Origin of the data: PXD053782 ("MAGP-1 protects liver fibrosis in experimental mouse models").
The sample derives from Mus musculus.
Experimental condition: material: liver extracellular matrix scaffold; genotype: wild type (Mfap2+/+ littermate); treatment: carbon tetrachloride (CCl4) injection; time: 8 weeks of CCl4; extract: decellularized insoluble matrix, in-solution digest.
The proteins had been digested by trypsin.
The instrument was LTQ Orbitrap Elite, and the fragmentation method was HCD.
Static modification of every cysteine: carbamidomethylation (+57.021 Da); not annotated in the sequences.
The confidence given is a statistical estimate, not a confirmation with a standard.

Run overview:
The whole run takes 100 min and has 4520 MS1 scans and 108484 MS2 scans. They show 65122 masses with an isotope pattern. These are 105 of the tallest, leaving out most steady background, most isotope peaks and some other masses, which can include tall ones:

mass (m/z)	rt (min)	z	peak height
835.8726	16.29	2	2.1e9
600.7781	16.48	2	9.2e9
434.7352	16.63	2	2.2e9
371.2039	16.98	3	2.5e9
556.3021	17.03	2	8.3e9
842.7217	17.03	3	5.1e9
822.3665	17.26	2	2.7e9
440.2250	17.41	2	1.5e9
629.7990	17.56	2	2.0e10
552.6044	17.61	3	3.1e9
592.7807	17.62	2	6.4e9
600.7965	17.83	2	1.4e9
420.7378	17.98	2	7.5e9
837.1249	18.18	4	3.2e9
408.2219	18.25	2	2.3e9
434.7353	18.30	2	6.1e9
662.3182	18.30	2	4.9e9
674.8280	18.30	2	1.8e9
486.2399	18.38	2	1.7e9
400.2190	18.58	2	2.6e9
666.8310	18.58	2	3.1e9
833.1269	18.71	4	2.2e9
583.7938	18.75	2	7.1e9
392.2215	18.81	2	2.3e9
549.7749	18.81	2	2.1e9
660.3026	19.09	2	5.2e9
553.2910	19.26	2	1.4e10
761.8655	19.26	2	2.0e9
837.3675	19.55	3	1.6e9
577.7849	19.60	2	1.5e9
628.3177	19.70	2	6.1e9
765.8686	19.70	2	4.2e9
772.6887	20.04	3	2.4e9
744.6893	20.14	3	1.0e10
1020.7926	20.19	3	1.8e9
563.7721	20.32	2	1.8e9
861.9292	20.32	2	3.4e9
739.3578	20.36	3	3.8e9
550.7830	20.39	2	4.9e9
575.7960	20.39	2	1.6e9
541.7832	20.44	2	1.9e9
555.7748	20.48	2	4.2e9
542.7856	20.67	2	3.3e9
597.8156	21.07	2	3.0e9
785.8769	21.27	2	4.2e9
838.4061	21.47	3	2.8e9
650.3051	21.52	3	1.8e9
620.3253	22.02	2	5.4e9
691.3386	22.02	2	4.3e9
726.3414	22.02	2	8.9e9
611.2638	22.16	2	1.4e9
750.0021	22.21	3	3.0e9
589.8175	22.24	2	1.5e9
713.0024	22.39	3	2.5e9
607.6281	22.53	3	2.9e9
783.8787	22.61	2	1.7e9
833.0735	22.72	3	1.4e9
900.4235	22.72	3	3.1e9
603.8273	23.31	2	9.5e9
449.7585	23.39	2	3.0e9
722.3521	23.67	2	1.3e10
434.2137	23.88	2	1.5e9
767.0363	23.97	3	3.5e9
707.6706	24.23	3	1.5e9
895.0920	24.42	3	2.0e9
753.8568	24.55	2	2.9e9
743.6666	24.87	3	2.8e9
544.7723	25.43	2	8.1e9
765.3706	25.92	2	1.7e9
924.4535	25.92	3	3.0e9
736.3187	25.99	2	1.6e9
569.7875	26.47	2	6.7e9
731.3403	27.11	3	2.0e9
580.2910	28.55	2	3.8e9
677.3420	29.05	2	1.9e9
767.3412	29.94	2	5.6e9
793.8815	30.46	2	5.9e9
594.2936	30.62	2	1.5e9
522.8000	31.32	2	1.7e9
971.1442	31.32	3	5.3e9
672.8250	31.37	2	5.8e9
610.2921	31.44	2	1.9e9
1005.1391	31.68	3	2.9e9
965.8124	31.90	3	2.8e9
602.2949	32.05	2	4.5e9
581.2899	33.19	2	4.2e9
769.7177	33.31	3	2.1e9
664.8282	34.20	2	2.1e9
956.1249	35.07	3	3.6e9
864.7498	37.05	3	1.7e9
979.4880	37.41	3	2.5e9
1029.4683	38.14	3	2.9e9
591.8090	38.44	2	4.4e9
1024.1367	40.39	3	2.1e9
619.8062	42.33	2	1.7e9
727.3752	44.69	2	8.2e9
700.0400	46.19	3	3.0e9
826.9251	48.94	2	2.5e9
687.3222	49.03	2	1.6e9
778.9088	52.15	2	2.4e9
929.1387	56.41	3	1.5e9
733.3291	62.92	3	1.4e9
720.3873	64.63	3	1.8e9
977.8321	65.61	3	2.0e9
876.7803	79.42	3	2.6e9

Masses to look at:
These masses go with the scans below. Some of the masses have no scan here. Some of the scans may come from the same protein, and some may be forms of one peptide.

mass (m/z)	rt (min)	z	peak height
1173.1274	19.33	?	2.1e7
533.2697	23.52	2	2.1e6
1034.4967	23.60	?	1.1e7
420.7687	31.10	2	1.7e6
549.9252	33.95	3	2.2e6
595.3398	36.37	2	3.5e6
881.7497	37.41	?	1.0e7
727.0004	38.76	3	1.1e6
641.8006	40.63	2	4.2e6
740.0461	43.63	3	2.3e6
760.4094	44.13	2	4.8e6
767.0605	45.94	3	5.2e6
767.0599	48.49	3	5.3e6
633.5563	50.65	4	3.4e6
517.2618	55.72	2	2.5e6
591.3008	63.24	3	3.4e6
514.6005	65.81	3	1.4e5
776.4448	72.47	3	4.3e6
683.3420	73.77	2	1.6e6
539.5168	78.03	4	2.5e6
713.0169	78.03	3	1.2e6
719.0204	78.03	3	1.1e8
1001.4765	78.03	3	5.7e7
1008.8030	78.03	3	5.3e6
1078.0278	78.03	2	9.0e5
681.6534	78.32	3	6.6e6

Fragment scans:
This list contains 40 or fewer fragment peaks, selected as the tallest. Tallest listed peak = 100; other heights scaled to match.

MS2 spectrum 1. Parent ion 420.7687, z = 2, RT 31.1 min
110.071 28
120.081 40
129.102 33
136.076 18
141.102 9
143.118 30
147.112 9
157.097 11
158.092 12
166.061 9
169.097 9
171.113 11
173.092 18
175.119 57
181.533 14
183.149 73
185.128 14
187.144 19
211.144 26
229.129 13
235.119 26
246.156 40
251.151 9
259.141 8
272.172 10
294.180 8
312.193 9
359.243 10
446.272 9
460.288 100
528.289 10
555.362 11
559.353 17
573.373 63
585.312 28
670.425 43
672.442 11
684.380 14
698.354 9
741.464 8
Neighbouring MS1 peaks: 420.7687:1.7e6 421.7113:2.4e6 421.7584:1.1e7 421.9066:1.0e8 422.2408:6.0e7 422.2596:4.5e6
Peak annotations: 141.102 int. AP-CO | 143.118 a2 | 158.092 y1-NH3 | 169.097 int. AP | 171.113 b2 | 175.119 y1 | 183.149 int. PL-CO | 185.128 int. IA | 211.144 int. PL | 229.129 y2-NH3 | 246.156 y2 | 294.180 int. PLT-H2O | 312.193 int. PLT | 359.243 y3 | 460.288 y4 | 555.362 y5-H2O | 573.373 y5 | 670.425 y6 | 741.464 y7
Best match: VAPLTIAR
Confidence in the match: 0.99
Alternatives: n/a
Protein: Collagen alpha-3(VI) chain (Col6a3, E9PWQ3)

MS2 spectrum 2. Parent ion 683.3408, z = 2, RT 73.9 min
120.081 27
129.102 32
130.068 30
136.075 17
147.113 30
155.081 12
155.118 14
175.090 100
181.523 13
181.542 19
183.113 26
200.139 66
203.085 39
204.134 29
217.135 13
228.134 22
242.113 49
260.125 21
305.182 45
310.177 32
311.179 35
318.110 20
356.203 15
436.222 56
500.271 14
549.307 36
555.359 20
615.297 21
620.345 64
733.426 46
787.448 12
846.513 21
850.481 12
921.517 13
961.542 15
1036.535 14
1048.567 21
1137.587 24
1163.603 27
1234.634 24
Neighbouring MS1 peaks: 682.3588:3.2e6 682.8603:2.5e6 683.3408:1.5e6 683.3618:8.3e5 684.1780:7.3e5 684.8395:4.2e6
Peak annotations: 129.102 y1-H2O | 147.113 y1 | 175.090 a2 | 203.085 b2 | 204.134 y2 | 305.182 y3 | 318.110 b3 | 436.222 y4 | 549.307 y5 | 620.345 y6 | 733.426 y7 | 846.513 y8 | 961.542 y9 | 1048.567 y10 | 1163.603 y11 | 1234.634 y12
Best match: MADSDLLALMTGK
Confidence in the match: 0.99
Alternatives: n/a
Protein: Sterol carrier protein 2 (Scp2, P32020)

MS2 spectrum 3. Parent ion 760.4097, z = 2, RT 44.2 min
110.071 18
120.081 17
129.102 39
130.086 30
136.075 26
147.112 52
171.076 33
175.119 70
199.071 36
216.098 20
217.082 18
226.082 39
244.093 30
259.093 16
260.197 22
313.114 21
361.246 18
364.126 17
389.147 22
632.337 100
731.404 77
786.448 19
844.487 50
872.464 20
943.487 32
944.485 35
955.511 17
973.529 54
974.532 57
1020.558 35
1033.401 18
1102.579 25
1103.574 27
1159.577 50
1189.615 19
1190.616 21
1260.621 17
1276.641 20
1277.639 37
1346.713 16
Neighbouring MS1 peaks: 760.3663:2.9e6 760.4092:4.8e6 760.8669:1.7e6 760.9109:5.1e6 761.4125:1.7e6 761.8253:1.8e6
Peak annotations: 129.102 y1-H2O | 130.086 y1-NH3 | 136.075 immonium Y | 147.112 y1 | 216.098 a2 | 226.082 b2-H2O | 244.093 b2 | 260.197 y2 | 361.246 y3 | 872.464 b7 | 955.511 b8-H2O | 1159.577 b10 | 1260.621 b11
Best match: [Formyl]-SQRPYVLTADTLK
Confidence in the match: 0.40
Alternatives: S[Formyl]QRPYVLTADTLK, probability 0.40
The peaks do not settle the modification site.
Protein: Collagen alpha-3(VI) chain (Col6a3, E9PWQ3), if the peptide is right

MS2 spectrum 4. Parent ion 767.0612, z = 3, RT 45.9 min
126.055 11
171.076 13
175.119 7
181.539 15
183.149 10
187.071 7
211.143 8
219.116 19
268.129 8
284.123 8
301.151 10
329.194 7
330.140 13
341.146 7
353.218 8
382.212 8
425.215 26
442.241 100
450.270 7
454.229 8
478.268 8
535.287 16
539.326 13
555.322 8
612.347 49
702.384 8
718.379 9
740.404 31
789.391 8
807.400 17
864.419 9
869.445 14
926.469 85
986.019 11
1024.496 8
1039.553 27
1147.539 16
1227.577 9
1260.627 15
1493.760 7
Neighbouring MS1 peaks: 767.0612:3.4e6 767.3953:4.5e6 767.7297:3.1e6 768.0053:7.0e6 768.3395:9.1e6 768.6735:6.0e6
Peak annotations: 171.076 int. P[Oxidation]G | 175.119 y1 | 183.149 int. PI-CO | 187.071 int. GE | 211.143 int. PI | 268.129 int. GPP[Oxidation] | 284.123 int. GP[Oxidation]P[Oxidation] | 329.194 y3 | 330.140 b4 | 341.146 int. GP[Oxidation]P[Oxidation]G | 425.215 y4-NH3 | 442.241 y4 | 478.268 int. PP[Oxidation]GPI | 535.287 int. PP[Oxidation]GPIG | 555.322 y5 | 612.347 y6 | 718.379 y14++ | 740.404 y7 | 789.391 b9-H2O | 807.400 b9 | 864.419 b10 | 869.445 y8 | 926.469 y9 | 1039.553 y10 | 1147.539 b13 | 1260.627 b14
Best match: GSQGPP[Oxidation]GPIGP[Oxidation]P[Oxidation]GLIGEQGIP[Oxidation]GPR
Confidence in the match: 0.65
Alternatives: n/a
Protein: Collagen alpha-3(VI) chain (Col6a3, E9PWQ3), if the peptide is right

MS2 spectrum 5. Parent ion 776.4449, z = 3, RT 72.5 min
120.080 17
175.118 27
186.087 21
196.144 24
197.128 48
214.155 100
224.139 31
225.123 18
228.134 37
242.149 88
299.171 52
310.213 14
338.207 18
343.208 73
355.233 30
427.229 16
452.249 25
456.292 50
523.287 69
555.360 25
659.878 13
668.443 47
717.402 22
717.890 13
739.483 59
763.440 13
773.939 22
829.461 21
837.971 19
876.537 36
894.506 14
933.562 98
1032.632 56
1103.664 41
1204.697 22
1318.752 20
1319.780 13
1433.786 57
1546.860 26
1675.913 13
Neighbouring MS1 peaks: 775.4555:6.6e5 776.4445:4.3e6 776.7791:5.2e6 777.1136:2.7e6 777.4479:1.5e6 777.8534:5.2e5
Peak annotations: 175.118 y1 | 186.087 int. NA | 214.155 a2 | 224.139 b2-H2O | 225.123 b2-NH3 | 228.134 int. IN | 242.149 b2 | 299.171 int. INA | 310.213 int. VLP | 338.207 b3-NH3 | 343.208 y3 | 355.233 b3 | 427.229 int. NALQ | 452.249 b4-NH3 | 456.292 y4 | 523.287 b5-NH3 | 555.360 y5 | 659.878 y13++ | 668.443 y6 | 717.402 y14++ | 739.483 y7 | 763.440 b7-H2O | 773.939 y15++ | 829.461 y16-NH3++ | 837.971 y16++ | 876.537 y8 | 894.506 y17++ | 933.562 y9 | 1032.632 y10 | 1103.664 y11 | 1204.697 y12 | 1318.752 y13 | 1433.786 y14 | 1546.860 y15
Best match: QLINALQIN[Deamidated]NTAVGHALVLPAR
Confidence in the match: 0.98
Alternatives: n/a
Protein: Collagen alpha-3(VI) chain (Col6a3, E9PWQ3)

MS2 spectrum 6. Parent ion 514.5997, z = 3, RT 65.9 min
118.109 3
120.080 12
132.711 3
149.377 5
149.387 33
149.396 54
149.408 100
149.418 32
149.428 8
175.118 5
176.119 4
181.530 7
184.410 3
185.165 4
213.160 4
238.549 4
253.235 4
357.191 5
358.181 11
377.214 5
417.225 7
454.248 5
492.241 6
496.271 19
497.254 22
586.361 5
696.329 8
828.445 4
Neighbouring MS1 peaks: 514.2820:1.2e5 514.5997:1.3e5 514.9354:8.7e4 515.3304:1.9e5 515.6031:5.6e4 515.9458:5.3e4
Peak annotations: 120.080 immonium F | 175.118 y1 | 185.165 a2 | 213.160 b2 | 377.214 y3 | 492.241 y4 | 696.329 y6 | 828.445 b7-H2O
Best match: IVEYLDIGFDTTR
Confidence in the match: 0.90
Alternatives: n/a
Protein: Collagen alpha-3(VI) chain (Col6a3, E9PWQ3)

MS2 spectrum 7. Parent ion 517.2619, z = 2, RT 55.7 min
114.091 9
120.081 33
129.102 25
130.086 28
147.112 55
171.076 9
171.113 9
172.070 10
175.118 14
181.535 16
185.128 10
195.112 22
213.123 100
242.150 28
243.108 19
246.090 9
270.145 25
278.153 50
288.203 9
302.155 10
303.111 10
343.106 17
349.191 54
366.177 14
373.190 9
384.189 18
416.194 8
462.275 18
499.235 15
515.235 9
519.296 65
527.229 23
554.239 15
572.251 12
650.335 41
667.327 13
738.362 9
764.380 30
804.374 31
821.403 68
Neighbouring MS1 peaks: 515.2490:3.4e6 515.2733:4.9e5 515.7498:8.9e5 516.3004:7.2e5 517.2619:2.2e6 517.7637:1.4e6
Peak annotations: 114.091 a1 | 129.102 y1-H2O | 130.086 y1-NH3 | 147.112 y1 | 171.113 int. GL | 172.070 int. GN | 185.128 a2 | 195.112 b2-H2O | 213.123 b2 | 242.150 a3 | 243.108 int. AGN | 246.090 int. NM | 270.145 b3 | 278.153 y2 | 302.155 int. MGL | 303.111 int. GNM | 349.191 y3 | 366.177 b4-H2O | 373.190 int. MGLA | 384.189 b4 | 416.194 int. NMGL | 462.275 y4 | 519.296 y5 | 554.239 b6-H2O | 572.251 b6 | 650.335 y6 | 667.327 b7-H2O | 738.362 b8-H2O | 764.380 y7 | 804.374 y8-NH3 | 821.403 y8
Best match: [Formyl]-IAGNMGLAMK
Confidence in the match: 0.90
Alternatives: n/a
Protein: Sterol carrier protein 2 (Scp2, P32020)

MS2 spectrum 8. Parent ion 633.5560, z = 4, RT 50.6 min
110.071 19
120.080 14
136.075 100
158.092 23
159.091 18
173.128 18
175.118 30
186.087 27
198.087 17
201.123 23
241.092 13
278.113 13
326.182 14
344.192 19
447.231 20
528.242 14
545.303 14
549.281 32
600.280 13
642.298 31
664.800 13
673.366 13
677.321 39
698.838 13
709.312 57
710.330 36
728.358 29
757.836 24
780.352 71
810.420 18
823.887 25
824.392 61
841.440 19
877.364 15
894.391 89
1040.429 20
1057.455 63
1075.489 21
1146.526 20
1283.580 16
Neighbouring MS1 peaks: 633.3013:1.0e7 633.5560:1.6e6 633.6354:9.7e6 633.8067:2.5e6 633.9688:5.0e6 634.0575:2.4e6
Peak annotations: 110.071 immonium H | 120.080 immonium F | 136.075 immonium Y | 158.092 y1-NH3 | 175.118 y1 | 186.087 int. AGG | 241.092 b4-H2O | 447.231 y5 | 642.298 y12++ | 677.321 y7 | 698.838 y13++ | 823.887 y15++ | 824.392 y8 | 1075.489 y10 | 1146.526 y11 | 1283.580 y12
Best match: GGSGLNAGSALSYIHANHFTEAGGSR
Confidence in the match: 0.90
Alternatives: n/a
Protein: Collagen alpha-3(VI) chain (Col6a3, E9PWQ3)

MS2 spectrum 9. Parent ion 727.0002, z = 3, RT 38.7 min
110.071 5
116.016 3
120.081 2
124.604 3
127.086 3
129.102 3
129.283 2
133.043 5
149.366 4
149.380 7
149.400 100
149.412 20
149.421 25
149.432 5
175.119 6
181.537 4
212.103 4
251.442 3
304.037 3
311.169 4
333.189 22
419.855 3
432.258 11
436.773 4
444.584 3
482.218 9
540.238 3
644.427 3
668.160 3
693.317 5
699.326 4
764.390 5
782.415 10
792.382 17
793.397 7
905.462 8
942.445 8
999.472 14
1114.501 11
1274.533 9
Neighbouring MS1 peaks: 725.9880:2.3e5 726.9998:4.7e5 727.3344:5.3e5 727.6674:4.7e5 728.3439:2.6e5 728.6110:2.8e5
Peak annotations: 110.071 immonium H | 133.043 immonium C(cam) | 175.119 y1 | 311.169 int. PNV | 333.189 y3 | 432.258 y4 | 482.218 b4 | 693.317 b6 | 764.390 a7 | 782.415 y8 | 792.382 b7 | 905.462 b8 | 942.445 y9 | 999.472 y10 | 1114.501 y11 | 1274.533 y12
Best match: NMVHPNVICDGCN[Ammonia-loss]GPVVGTR
Confidence in the match: 0.70
Alternatives: n/a
Protein: Sequestosome-1 (Sqstm1, Q64337), if the peptide is right

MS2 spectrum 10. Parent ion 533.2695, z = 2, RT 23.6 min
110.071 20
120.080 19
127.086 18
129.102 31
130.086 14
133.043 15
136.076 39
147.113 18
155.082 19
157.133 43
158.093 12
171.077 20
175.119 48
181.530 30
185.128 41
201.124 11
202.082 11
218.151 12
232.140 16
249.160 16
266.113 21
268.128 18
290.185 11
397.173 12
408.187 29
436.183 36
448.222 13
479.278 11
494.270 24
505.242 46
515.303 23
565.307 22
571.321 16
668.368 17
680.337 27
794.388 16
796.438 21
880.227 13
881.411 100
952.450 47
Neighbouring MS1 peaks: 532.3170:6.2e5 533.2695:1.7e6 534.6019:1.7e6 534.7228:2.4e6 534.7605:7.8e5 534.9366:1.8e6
Peak annotations: 120.080 immonium F | 157.133 a2 | 158.093 y1-NH3 | 175.119 y1 | 185.128 b2 | 202.082 int. SN | 494.270 y4 | 565.307 y5 | 680.337 y6 | 794.388 y7 | 881.411 y8 | 952.450 y9
Best match: IASNS[Formyl]ATAFR
Confidence in the match: 0.90
Alternatives: n/a
Protein: Collagen alpha-3(VI) chain (Col6a3, E9PWQ3)

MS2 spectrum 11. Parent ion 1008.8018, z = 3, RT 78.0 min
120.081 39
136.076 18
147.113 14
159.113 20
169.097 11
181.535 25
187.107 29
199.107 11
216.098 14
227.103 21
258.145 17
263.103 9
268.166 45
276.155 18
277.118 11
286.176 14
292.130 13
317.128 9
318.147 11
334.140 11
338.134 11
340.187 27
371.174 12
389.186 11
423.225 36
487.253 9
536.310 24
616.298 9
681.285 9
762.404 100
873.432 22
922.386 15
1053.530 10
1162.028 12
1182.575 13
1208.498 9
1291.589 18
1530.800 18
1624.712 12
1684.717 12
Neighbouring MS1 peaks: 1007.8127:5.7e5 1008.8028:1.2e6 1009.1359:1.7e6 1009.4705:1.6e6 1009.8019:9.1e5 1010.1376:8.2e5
Peak annotations: 120.081 immonium F | 136.076 immonium Y | 147.113 y1 | 159.113 a2 | 169.097 b2-H2O | 187.107 b2 | 199.107 int. TP | 216.098 int. NT | 227.103 int. PE | 258.145 y2-H2O | 268.166 b3-H2O | 276.155 y2 | 277.118 int. FE | 286.176 b3 | 292.130 int. YQ | 317.128 int. MAN | 318.147 int. SVM | 340.187 int. PEL | 389.186 int. SVMA | 423.225 y3 | 487.253 int. PELF | 536.310 y4 | 616.298 int. PELFE | 681.285 int. PVEAFD[Cation:Na] | 762.404 y6 | 873.432 y7-NH3 | 1053.530 y8 | 1182.575 y9 | 1624.712 b16
Best match: VSVMANTPSGPVEAFDFAEYQPELFEK with a sodium ion in place of a proton (+21.982 Da); the site is not settled
Confidence in the match: 0.40
Alternatives: n/a
Protein: Collagen alpha-3(VI) chain (Col6a3, E9PWQ3), if the peptide is right

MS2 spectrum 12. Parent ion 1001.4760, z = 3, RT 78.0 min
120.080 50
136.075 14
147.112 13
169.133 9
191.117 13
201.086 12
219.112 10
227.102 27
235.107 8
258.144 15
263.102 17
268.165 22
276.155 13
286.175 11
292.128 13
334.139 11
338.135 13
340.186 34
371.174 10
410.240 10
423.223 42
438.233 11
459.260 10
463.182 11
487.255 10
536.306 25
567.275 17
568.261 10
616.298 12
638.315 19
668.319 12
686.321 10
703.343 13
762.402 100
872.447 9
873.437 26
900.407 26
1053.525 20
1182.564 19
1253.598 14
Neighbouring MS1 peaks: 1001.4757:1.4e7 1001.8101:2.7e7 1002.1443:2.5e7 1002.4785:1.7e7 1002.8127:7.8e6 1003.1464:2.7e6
Peak annotations: 120.080 immonium F | 136.075 immonium Y | 147.112 y1 | 191.117 int. AF-CO | 201.086 int. EA | 219.112 int. AF | 227.102 int. PE | 235.107 int. FD-CO | 258.144 y2-H2O | 263.102 int. FD | 268.165 b3-H2O | 276.155 y2 | 286.175 b3 | 292.128 int. YQ | 334.139 int. AFD | 340.186 int. PEL | 423.223 y3 | 438.233 int. PSGPV | 463.182 int. EAFD | 487.255 int. PELF | 536.306 y4 | 567.275 int. PSGPVE | 616.298 int. PELFE | 686.321 b7-NH3 | 703.343 b7 | 762.402 y6 | 872.447 y7-H2O | 873.437 y7-NH3 | 1053.525 y8 | 1182.564 y9 | 1253.598 y10
Best match: VSVMANTPSGPVEAFDFAEYQPELFEK
Confidence in the match: 0.90
Alternatives: n/a
Protein: Collagen alpha-3(VI) chain (Col6a3, E9PWQ3)

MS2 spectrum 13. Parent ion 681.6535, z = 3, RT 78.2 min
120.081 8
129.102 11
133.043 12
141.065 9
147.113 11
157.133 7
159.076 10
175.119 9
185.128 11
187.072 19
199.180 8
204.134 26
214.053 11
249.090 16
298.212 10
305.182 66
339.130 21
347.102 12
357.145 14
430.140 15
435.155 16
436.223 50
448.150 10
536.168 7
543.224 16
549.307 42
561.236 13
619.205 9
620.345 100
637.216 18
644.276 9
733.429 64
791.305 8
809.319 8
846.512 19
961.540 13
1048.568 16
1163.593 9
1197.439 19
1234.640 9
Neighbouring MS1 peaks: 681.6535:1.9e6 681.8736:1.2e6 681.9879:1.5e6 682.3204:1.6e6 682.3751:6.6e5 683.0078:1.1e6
Relative to scan 2, this peptide measures about 677.27 Da heavier. Recurring here: that scan's y5, y6, y7, y8, y9, y10, y11 and y12.
Peak annotations: 129.102 y1-H2O | 133.043 immonium C(cam) | 147.113 y1 | 157.133 int. LA-CO | 159.076 a2 | 185.128 int. LA | 187.072 b2 | 204.134 y2 | 249.090 int. TM[Oxidation] | 298.212 int. LLA | 305.182 y3 | 347.102 b3 | 430.140 b4-H2O | 435.155 int. TM[Oxidation]AD | 436.223 y4 | 448.150 b4 | 543.224 b5-H2O | 549.307 y5 | 561.236 b5 | 620.345 y6 | 644.276 b6-H2O | 733.429 y7 | 791.305 b7-H2O | 809.319 b7 | 846.512 y8 | 961.540 y9 | 1048.568 y10 | 1163.593 y11 | 1197.439 b11 | 1234.640 y12
Best match: ADCTITM[Oxidation]ADSDLLALMTGK
Confidence in the match: 0.99
Alternatives: n/a
Protein: Sterol carrier protein 2 (Scp2, P32020)

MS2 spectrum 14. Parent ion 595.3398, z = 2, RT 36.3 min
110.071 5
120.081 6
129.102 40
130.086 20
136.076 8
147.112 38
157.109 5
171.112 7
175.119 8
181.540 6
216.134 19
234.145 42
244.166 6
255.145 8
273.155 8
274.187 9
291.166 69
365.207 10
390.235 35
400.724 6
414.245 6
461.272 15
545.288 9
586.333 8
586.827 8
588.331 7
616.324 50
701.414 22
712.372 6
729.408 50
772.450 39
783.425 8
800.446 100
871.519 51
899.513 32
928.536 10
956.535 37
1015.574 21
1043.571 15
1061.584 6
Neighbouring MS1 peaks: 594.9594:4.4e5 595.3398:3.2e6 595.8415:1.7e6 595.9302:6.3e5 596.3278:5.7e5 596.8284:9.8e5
Peak annotations: 129.102 y1-H2O | 130.086 y1-NH3 | 147.112 y1 | 171.112 int. AV | 216.134 y2-H2O | 234.145 y2 | 273.155 y3-H2O | 291.166 y3 | 365.207 b7++ | 390.235 y4 | 400.724 b8++ | 414.245 b4 | 461.272 y5 | 545.288 b5 | 586.333 p-H2O++ | 586.827 p-NH3++ | 588.331 a6 | 616.324 b6 | 701.414 a7 | 729.408 b7 | 772.450 a8 | 783.425 b8-NH3 | 800.446 b8 | 871.519 a9 | 899.513 b9 | 928.536 a10 | 956.535 b10 | 1015.574 a11 | 1043.571 b11
Best match: RGSIMALAVGSK
Confidence in the match: 0.99
Alternatives: n/a
Protein: Collagen alpha-3(VI) chain (Col6a3, E9PWQ3)

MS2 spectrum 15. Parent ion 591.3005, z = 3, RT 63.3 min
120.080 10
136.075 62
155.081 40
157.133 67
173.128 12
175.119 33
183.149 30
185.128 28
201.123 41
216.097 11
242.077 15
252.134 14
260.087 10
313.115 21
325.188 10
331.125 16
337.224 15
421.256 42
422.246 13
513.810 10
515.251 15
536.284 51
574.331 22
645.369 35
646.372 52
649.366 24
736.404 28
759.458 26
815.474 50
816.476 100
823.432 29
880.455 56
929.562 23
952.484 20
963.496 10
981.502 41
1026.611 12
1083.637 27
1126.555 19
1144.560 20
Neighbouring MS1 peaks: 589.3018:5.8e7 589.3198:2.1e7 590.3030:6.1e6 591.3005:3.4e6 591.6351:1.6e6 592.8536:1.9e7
Peak annotations: 120.080 immonium F | 136.075 immonium Y | 157.133 a2 | 173.128 int. SL-CO | 175.119 y1 | 185.128 b2 | 201.123 int. SL | 216.097 int. GSA | 242.077 int. N[Deamidated]GS-H2O | 260.087 int. N[Deamidated]GS | 325.188 y5++ | 331.125 int. N[Deamidated]GSA | 421.256 y3 | 515.251 b6 | 536.284 y4 | 649.366 y5 | 736.404 y6 | 823.432 y7 | 880.455 y8 | 963.496 y9-H2O | 981.502 y9 | 1126.555 y10-H2O | 1144.560 y10
Best match: ALN[Deamidated]GSALYTGSSLDFVR
Confidence in the match: 0.95
Alternatives: n/a
Protein: Collagen alpha-3(VI) chain (Col6a3, E9PWQ3)

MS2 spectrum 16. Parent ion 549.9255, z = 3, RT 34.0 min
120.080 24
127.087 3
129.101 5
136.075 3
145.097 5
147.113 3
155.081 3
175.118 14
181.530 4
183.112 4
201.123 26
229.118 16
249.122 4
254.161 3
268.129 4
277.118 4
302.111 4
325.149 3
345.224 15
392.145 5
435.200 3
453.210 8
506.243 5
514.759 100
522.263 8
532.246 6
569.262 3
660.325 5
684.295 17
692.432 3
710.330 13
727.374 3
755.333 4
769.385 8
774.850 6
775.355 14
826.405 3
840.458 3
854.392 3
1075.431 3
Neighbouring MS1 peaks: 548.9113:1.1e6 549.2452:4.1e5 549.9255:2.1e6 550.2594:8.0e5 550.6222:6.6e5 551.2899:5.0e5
Peak annotations: 120.080 immonium F | 175.118 y1 | 201.123 a2 | 229.118 b2 | 249.122 int. EF-CO | 254.161 int. PR | 277.118 int. EF | 345.224 y3 | 392.145 int. FED | 506.243 y9-NH3++ | 514.759 y9++ | 660.325 y6 | 684.295 int. PRDAED | 710.330 y12++ | 774.850 y13++ | 775.355 y7
Best match: VEFEDPRDAEDAVR
Confidence in the match: 0.99
Alternatives: n/a
Protein: Serine/arginine-rich splicing factor 7 (Srsf7, Q8BL97)

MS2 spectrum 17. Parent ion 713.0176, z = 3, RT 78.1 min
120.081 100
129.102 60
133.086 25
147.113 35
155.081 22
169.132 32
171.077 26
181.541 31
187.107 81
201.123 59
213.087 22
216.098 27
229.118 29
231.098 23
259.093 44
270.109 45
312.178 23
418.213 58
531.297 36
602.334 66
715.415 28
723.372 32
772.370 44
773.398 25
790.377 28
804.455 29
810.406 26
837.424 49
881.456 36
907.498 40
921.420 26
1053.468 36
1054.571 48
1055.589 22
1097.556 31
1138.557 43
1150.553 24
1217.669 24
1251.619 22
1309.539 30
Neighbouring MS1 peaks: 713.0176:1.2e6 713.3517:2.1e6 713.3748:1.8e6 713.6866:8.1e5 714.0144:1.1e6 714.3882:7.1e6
Peak annotations: 129.102 y1-H2O | 147.113 y1 | 187.107 y2-NH3 | 418.213 y4 | 531.297 y5 | 602.334 y6 | 715.415 y7 | 772.370 b7-H2O | 790.377 b7 | 921.420 b8 | 1309.539 b12
Best match: KADCTITMADSDLLALMT[Dehydrated]GK
Confidence in the match: 0.40
Alternatives: n/a
Protein: Sterol carrier protein 2 (Scp2, P32020), if the peptide is right

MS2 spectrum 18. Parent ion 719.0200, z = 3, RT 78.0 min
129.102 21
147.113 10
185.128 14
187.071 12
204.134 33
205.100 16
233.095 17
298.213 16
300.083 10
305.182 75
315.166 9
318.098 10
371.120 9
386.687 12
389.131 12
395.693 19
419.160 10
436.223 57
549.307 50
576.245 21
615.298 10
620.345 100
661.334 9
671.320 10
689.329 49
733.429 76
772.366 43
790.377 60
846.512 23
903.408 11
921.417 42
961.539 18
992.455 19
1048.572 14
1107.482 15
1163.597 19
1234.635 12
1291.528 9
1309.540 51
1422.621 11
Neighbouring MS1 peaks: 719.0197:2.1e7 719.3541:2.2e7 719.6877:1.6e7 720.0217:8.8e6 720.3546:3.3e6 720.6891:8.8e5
Against scan 2, this peptide measures about 789.37 Da heavier. The peaks in common include scan 2's y5, y6, y7, y8, y9, y10, y11 and y12. Moved by the same mass: scan 2's b2 to 992.455 (b9 here), b3 to 1107.482 (b10 here).
Peak annotations: 129.102 y1-H2O | 147.113 y1 | 185.128 int. LA | 187.071 int. AD | 204.134 y2 | 205.100 int. TM-CO | 233.095 int. TM | 298.213 int. LLA | 305.182 y3 | 315.166 b3 | 386.687 b7-H2O++ | 389.131 int. ADSD | 395.693 b7++ | 419.160 int. TMAD | 436.223 y4 | 549.307 y5 | 576.245 b5 | 620.345 y6 | 661.334 a6 | 671.320 b6-H2O | 689.329 b6 | 733.429 y7 | 772.366 b7-H2O | 790.377 b7 | 846.512 y8 | 903.408 b8-H2O | 921.417 b8 | 961.539 y9 | 992.455 b9 | 1048.572 y10 | 1107.482 b10 | 1163.597 y11 | 1234.635 y12 | 1291.528 b12-H2O | 1309.540 b12 | 1422.621 b13
Best match: KADCTITMADSDLLALMTGK
Confidence in the match: 0.99
Alternatives: n/a
Protein: Sterol carrier protein 2 (Scp2, P32020)

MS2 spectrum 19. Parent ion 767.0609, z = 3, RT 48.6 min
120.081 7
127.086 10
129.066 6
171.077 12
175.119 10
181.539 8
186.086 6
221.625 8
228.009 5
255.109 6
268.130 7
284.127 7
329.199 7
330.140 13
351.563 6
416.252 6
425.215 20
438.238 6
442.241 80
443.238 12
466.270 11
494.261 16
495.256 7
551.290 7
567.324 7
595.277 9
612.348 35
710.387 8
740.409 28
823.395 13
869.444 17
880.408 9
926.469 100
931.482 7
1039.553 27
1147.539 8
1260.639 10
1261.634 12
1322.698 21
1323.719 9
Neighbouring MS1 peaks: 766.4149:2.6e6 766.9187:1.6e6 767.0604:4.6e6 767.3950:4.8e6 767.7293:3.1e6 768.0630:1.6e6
Peak annotations: 171.077 int. P[Oxidation]G | 175.119 y1 | 186.086 int. QG | 221.625 y4++ | 255.109 b3-H2O | 268.130 int. GPP[Oxidation] | 329.199 y3 | 330.140 b4 | 425.215 y4-NH3 | 442.241 y4 | 494.261 int. PP[Oxidation]GP[Oxidation]I | 612.348 y6 | 710.387 y14++ | 740.409 y7 | 823.395 b9 | 869.444 y8 | 880.408 b10 | 926.469 y9 | 1039.553 y10 | 1147.539 b13 | 1260.639 b14 | 1261.634 b14 13C | 1322.698 y13
Best match: GSQGPP[Oxidation]GP[Oxidation]IGPP[Oxidation]GLIGEQGIP[Oxidation]GPR
Confidence in the match: 0.35
Alternatives: GSQGP[Oxidation]P[Oxidation]GPIGPP[Oxidation]GLIGEQGIP[Oxidation]GPR, probability 0.35
The peaks do not settle the modification site.
Protein: Collagen alpha-3(VI) chain (Col6a3, E9PWQ3), if the peptide is right

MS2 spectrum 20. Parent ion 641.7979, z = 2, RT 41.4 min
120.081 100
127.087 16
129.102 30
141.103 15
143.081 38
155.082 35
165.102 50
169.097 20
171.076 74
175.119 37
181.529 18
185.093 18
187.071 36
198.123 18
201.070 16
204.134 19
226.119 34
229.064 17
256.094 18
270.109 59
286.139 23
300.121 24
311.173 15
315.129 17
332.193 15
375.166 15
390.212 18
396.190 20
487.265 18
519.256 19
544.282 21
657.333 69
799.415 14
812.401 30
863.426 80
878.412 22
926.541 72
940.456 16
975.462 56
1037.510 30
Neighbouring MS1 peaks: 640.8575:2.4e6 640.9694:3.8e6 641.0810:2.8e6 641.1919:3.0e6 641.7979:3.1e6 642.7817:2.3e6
Peak annotations: 120.081 immonium F | 129.102 y1-H2O | 204.134 y2 | 229.064 b2-NH3 | 332.193 y3 | 519.256 y9++ | 812.401 y7 | 940.456 y8 | 1037.510 y9
Best match: MNPQS[Formyl]AFFQGK
Confidence in the match: 0.70
Alternatives: n/a
Protein: Sterol carrier protein 2 (Scp2, P32020), if the peptide is right

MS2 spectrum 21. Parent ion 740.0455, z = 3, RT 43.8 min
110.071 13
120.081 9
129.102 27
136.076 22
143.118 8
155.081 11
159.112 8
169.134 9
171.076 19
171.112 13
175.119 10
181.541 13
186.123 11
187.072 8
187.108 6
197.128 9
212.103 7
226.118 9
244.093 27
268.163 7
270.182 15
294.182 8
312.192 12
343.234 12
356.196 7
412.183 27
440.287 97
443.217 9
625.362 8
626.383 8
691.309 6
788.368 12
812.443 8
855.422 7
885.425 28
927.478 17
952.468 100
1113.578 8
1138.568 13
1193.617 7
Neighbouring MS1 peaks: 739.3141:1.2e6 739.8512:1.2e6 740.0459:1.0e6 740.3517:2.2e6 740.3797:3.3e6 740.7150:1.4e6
Peak annotations: 129.102 y1-H2O | 136.076 immonium Y | 143.118 a2 | 171.112 b2 | 270.182 b3 | 294.182 int. VPP | 343.234 y3 | 356.196 int. VQQ | 440.287 y4 | 625.362 b6 | 626.383 y6 | 788.368 y15-H2O++ | 812.443 y8 | 927.478 y9 | 1113.578 y11
Best match: VAVVQQSTYESVDN[Deamidated]ASVPPVK
Confidence in the match: 0.85
Alternatives: n/a
Protein: Collagen alpha-3(VI) chain (Col6a3, E9PWQ3)

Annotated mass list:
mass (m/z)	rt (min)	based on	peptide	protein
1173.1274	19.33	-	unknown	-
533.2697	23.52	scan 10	IASNS[Formyl]ATAFR	Col6a3
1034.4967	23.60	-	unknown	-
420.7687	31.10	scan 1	VAPLTIAR	Col6a3
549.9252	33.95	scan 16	VEFEDPRDAEDAVR	Srsf7
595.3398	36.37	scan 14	RGSIMALAVGSK	Col6a3
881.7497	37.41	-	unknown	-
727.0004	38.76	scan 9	NMVHPNVICDGCN[Ammonia-loss]GPVVGTR (uncertain)	Sqstm1, if the peptide is right
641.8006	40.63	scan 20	MNPQS[Formyl]AFFQGK (uncertain)	Scp2, if the peptide is right
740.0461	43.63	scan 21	VAVVQQSTYESVDN[Deamidated]ASVPPVK	Col6a3
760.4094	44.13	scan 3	[Formyl]-SQRPYVLTADTLK (only a guess)	Col6a3, if the peptide is right
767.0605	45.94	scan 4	GSQGPP[Oxidation]GPIGP[Oxidation]P[Oxidation]GLIGEQGIP[Oxidation]GPR (uncertain)	Col6a3, if the peptide is right
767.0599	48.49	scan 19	GSQGPP[Oxidation]GP[Oxidation]IGPP[Oxidation]GLIGEQGIP[Oxidation]GPR (only a guess)	Col6a3, if the peptide is right
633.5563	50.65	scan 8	GGSGLNAGSALSYIHANHFTEAGGSR	Col6a3
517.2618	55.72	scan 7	[Formyl]-IAGNMGLAMK	Scp2
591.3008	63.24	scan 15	ALN[Deamidated]GSALYTGSSLDFVR	Col6a3
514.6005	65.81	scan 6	IVEYLDIGFDTTR	Col6a3
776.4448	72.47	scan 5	QLINALQIN[Deamidated]NTAVGHALVLPAR	Col6a3
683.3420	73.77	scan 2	MADSDLLALMTGK	Scp2
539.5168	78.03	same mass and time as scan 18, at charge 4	KADCTITMADSDLLALMTGK	Scp2
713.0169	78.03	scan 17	KADCTITMADSDLLALMT[Dehydrated]GK (only a guess)	Scp2, if the peptide is right
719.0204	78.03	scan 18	KADCTITMADSDLLALMTGK	Scp2
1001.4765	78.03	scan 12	VSVMANTPSGPVEAFDFAEYQPELFEK	Col6a3
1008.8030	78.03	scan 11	VSVMANTPSGPVEAFDFAEYQPELFEK with a sodium ion in place of a proton (+21.982 Da) (unlocalised) (only a guess)	Col6a3, if the peptide is right
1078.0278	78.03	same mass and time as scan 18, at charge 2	KADCTITMADSDLLALMTGK	Scp2
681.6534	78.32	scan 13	ADCTITM[Oxidation]ADSDLLALMTGK	Scp2

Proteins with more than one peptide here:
- Scans 1, 5, 6, 8, 10, 12, 14, 15 and 21: 9 peptides of Collagen alpha-3(VI) chain (Col6a3, E9PWQ3). These scans cover residues 516-532, 573-584, 712-737, 1255-1267, 1361-1368, 1786-1795, 1884-1910, 2547-2568 and 2661-2681 of its 3284 residues. Scans 3, 4, 11 and 19 may belong here too.
- Scans 2, 7, 13 and 18: 4 peptides of Sterol carrier protein 2 (Scp2, P32020). These scans cover residues 492-511 and 525-534 of its 547 residues. Scans 17 and 20 may belong here too.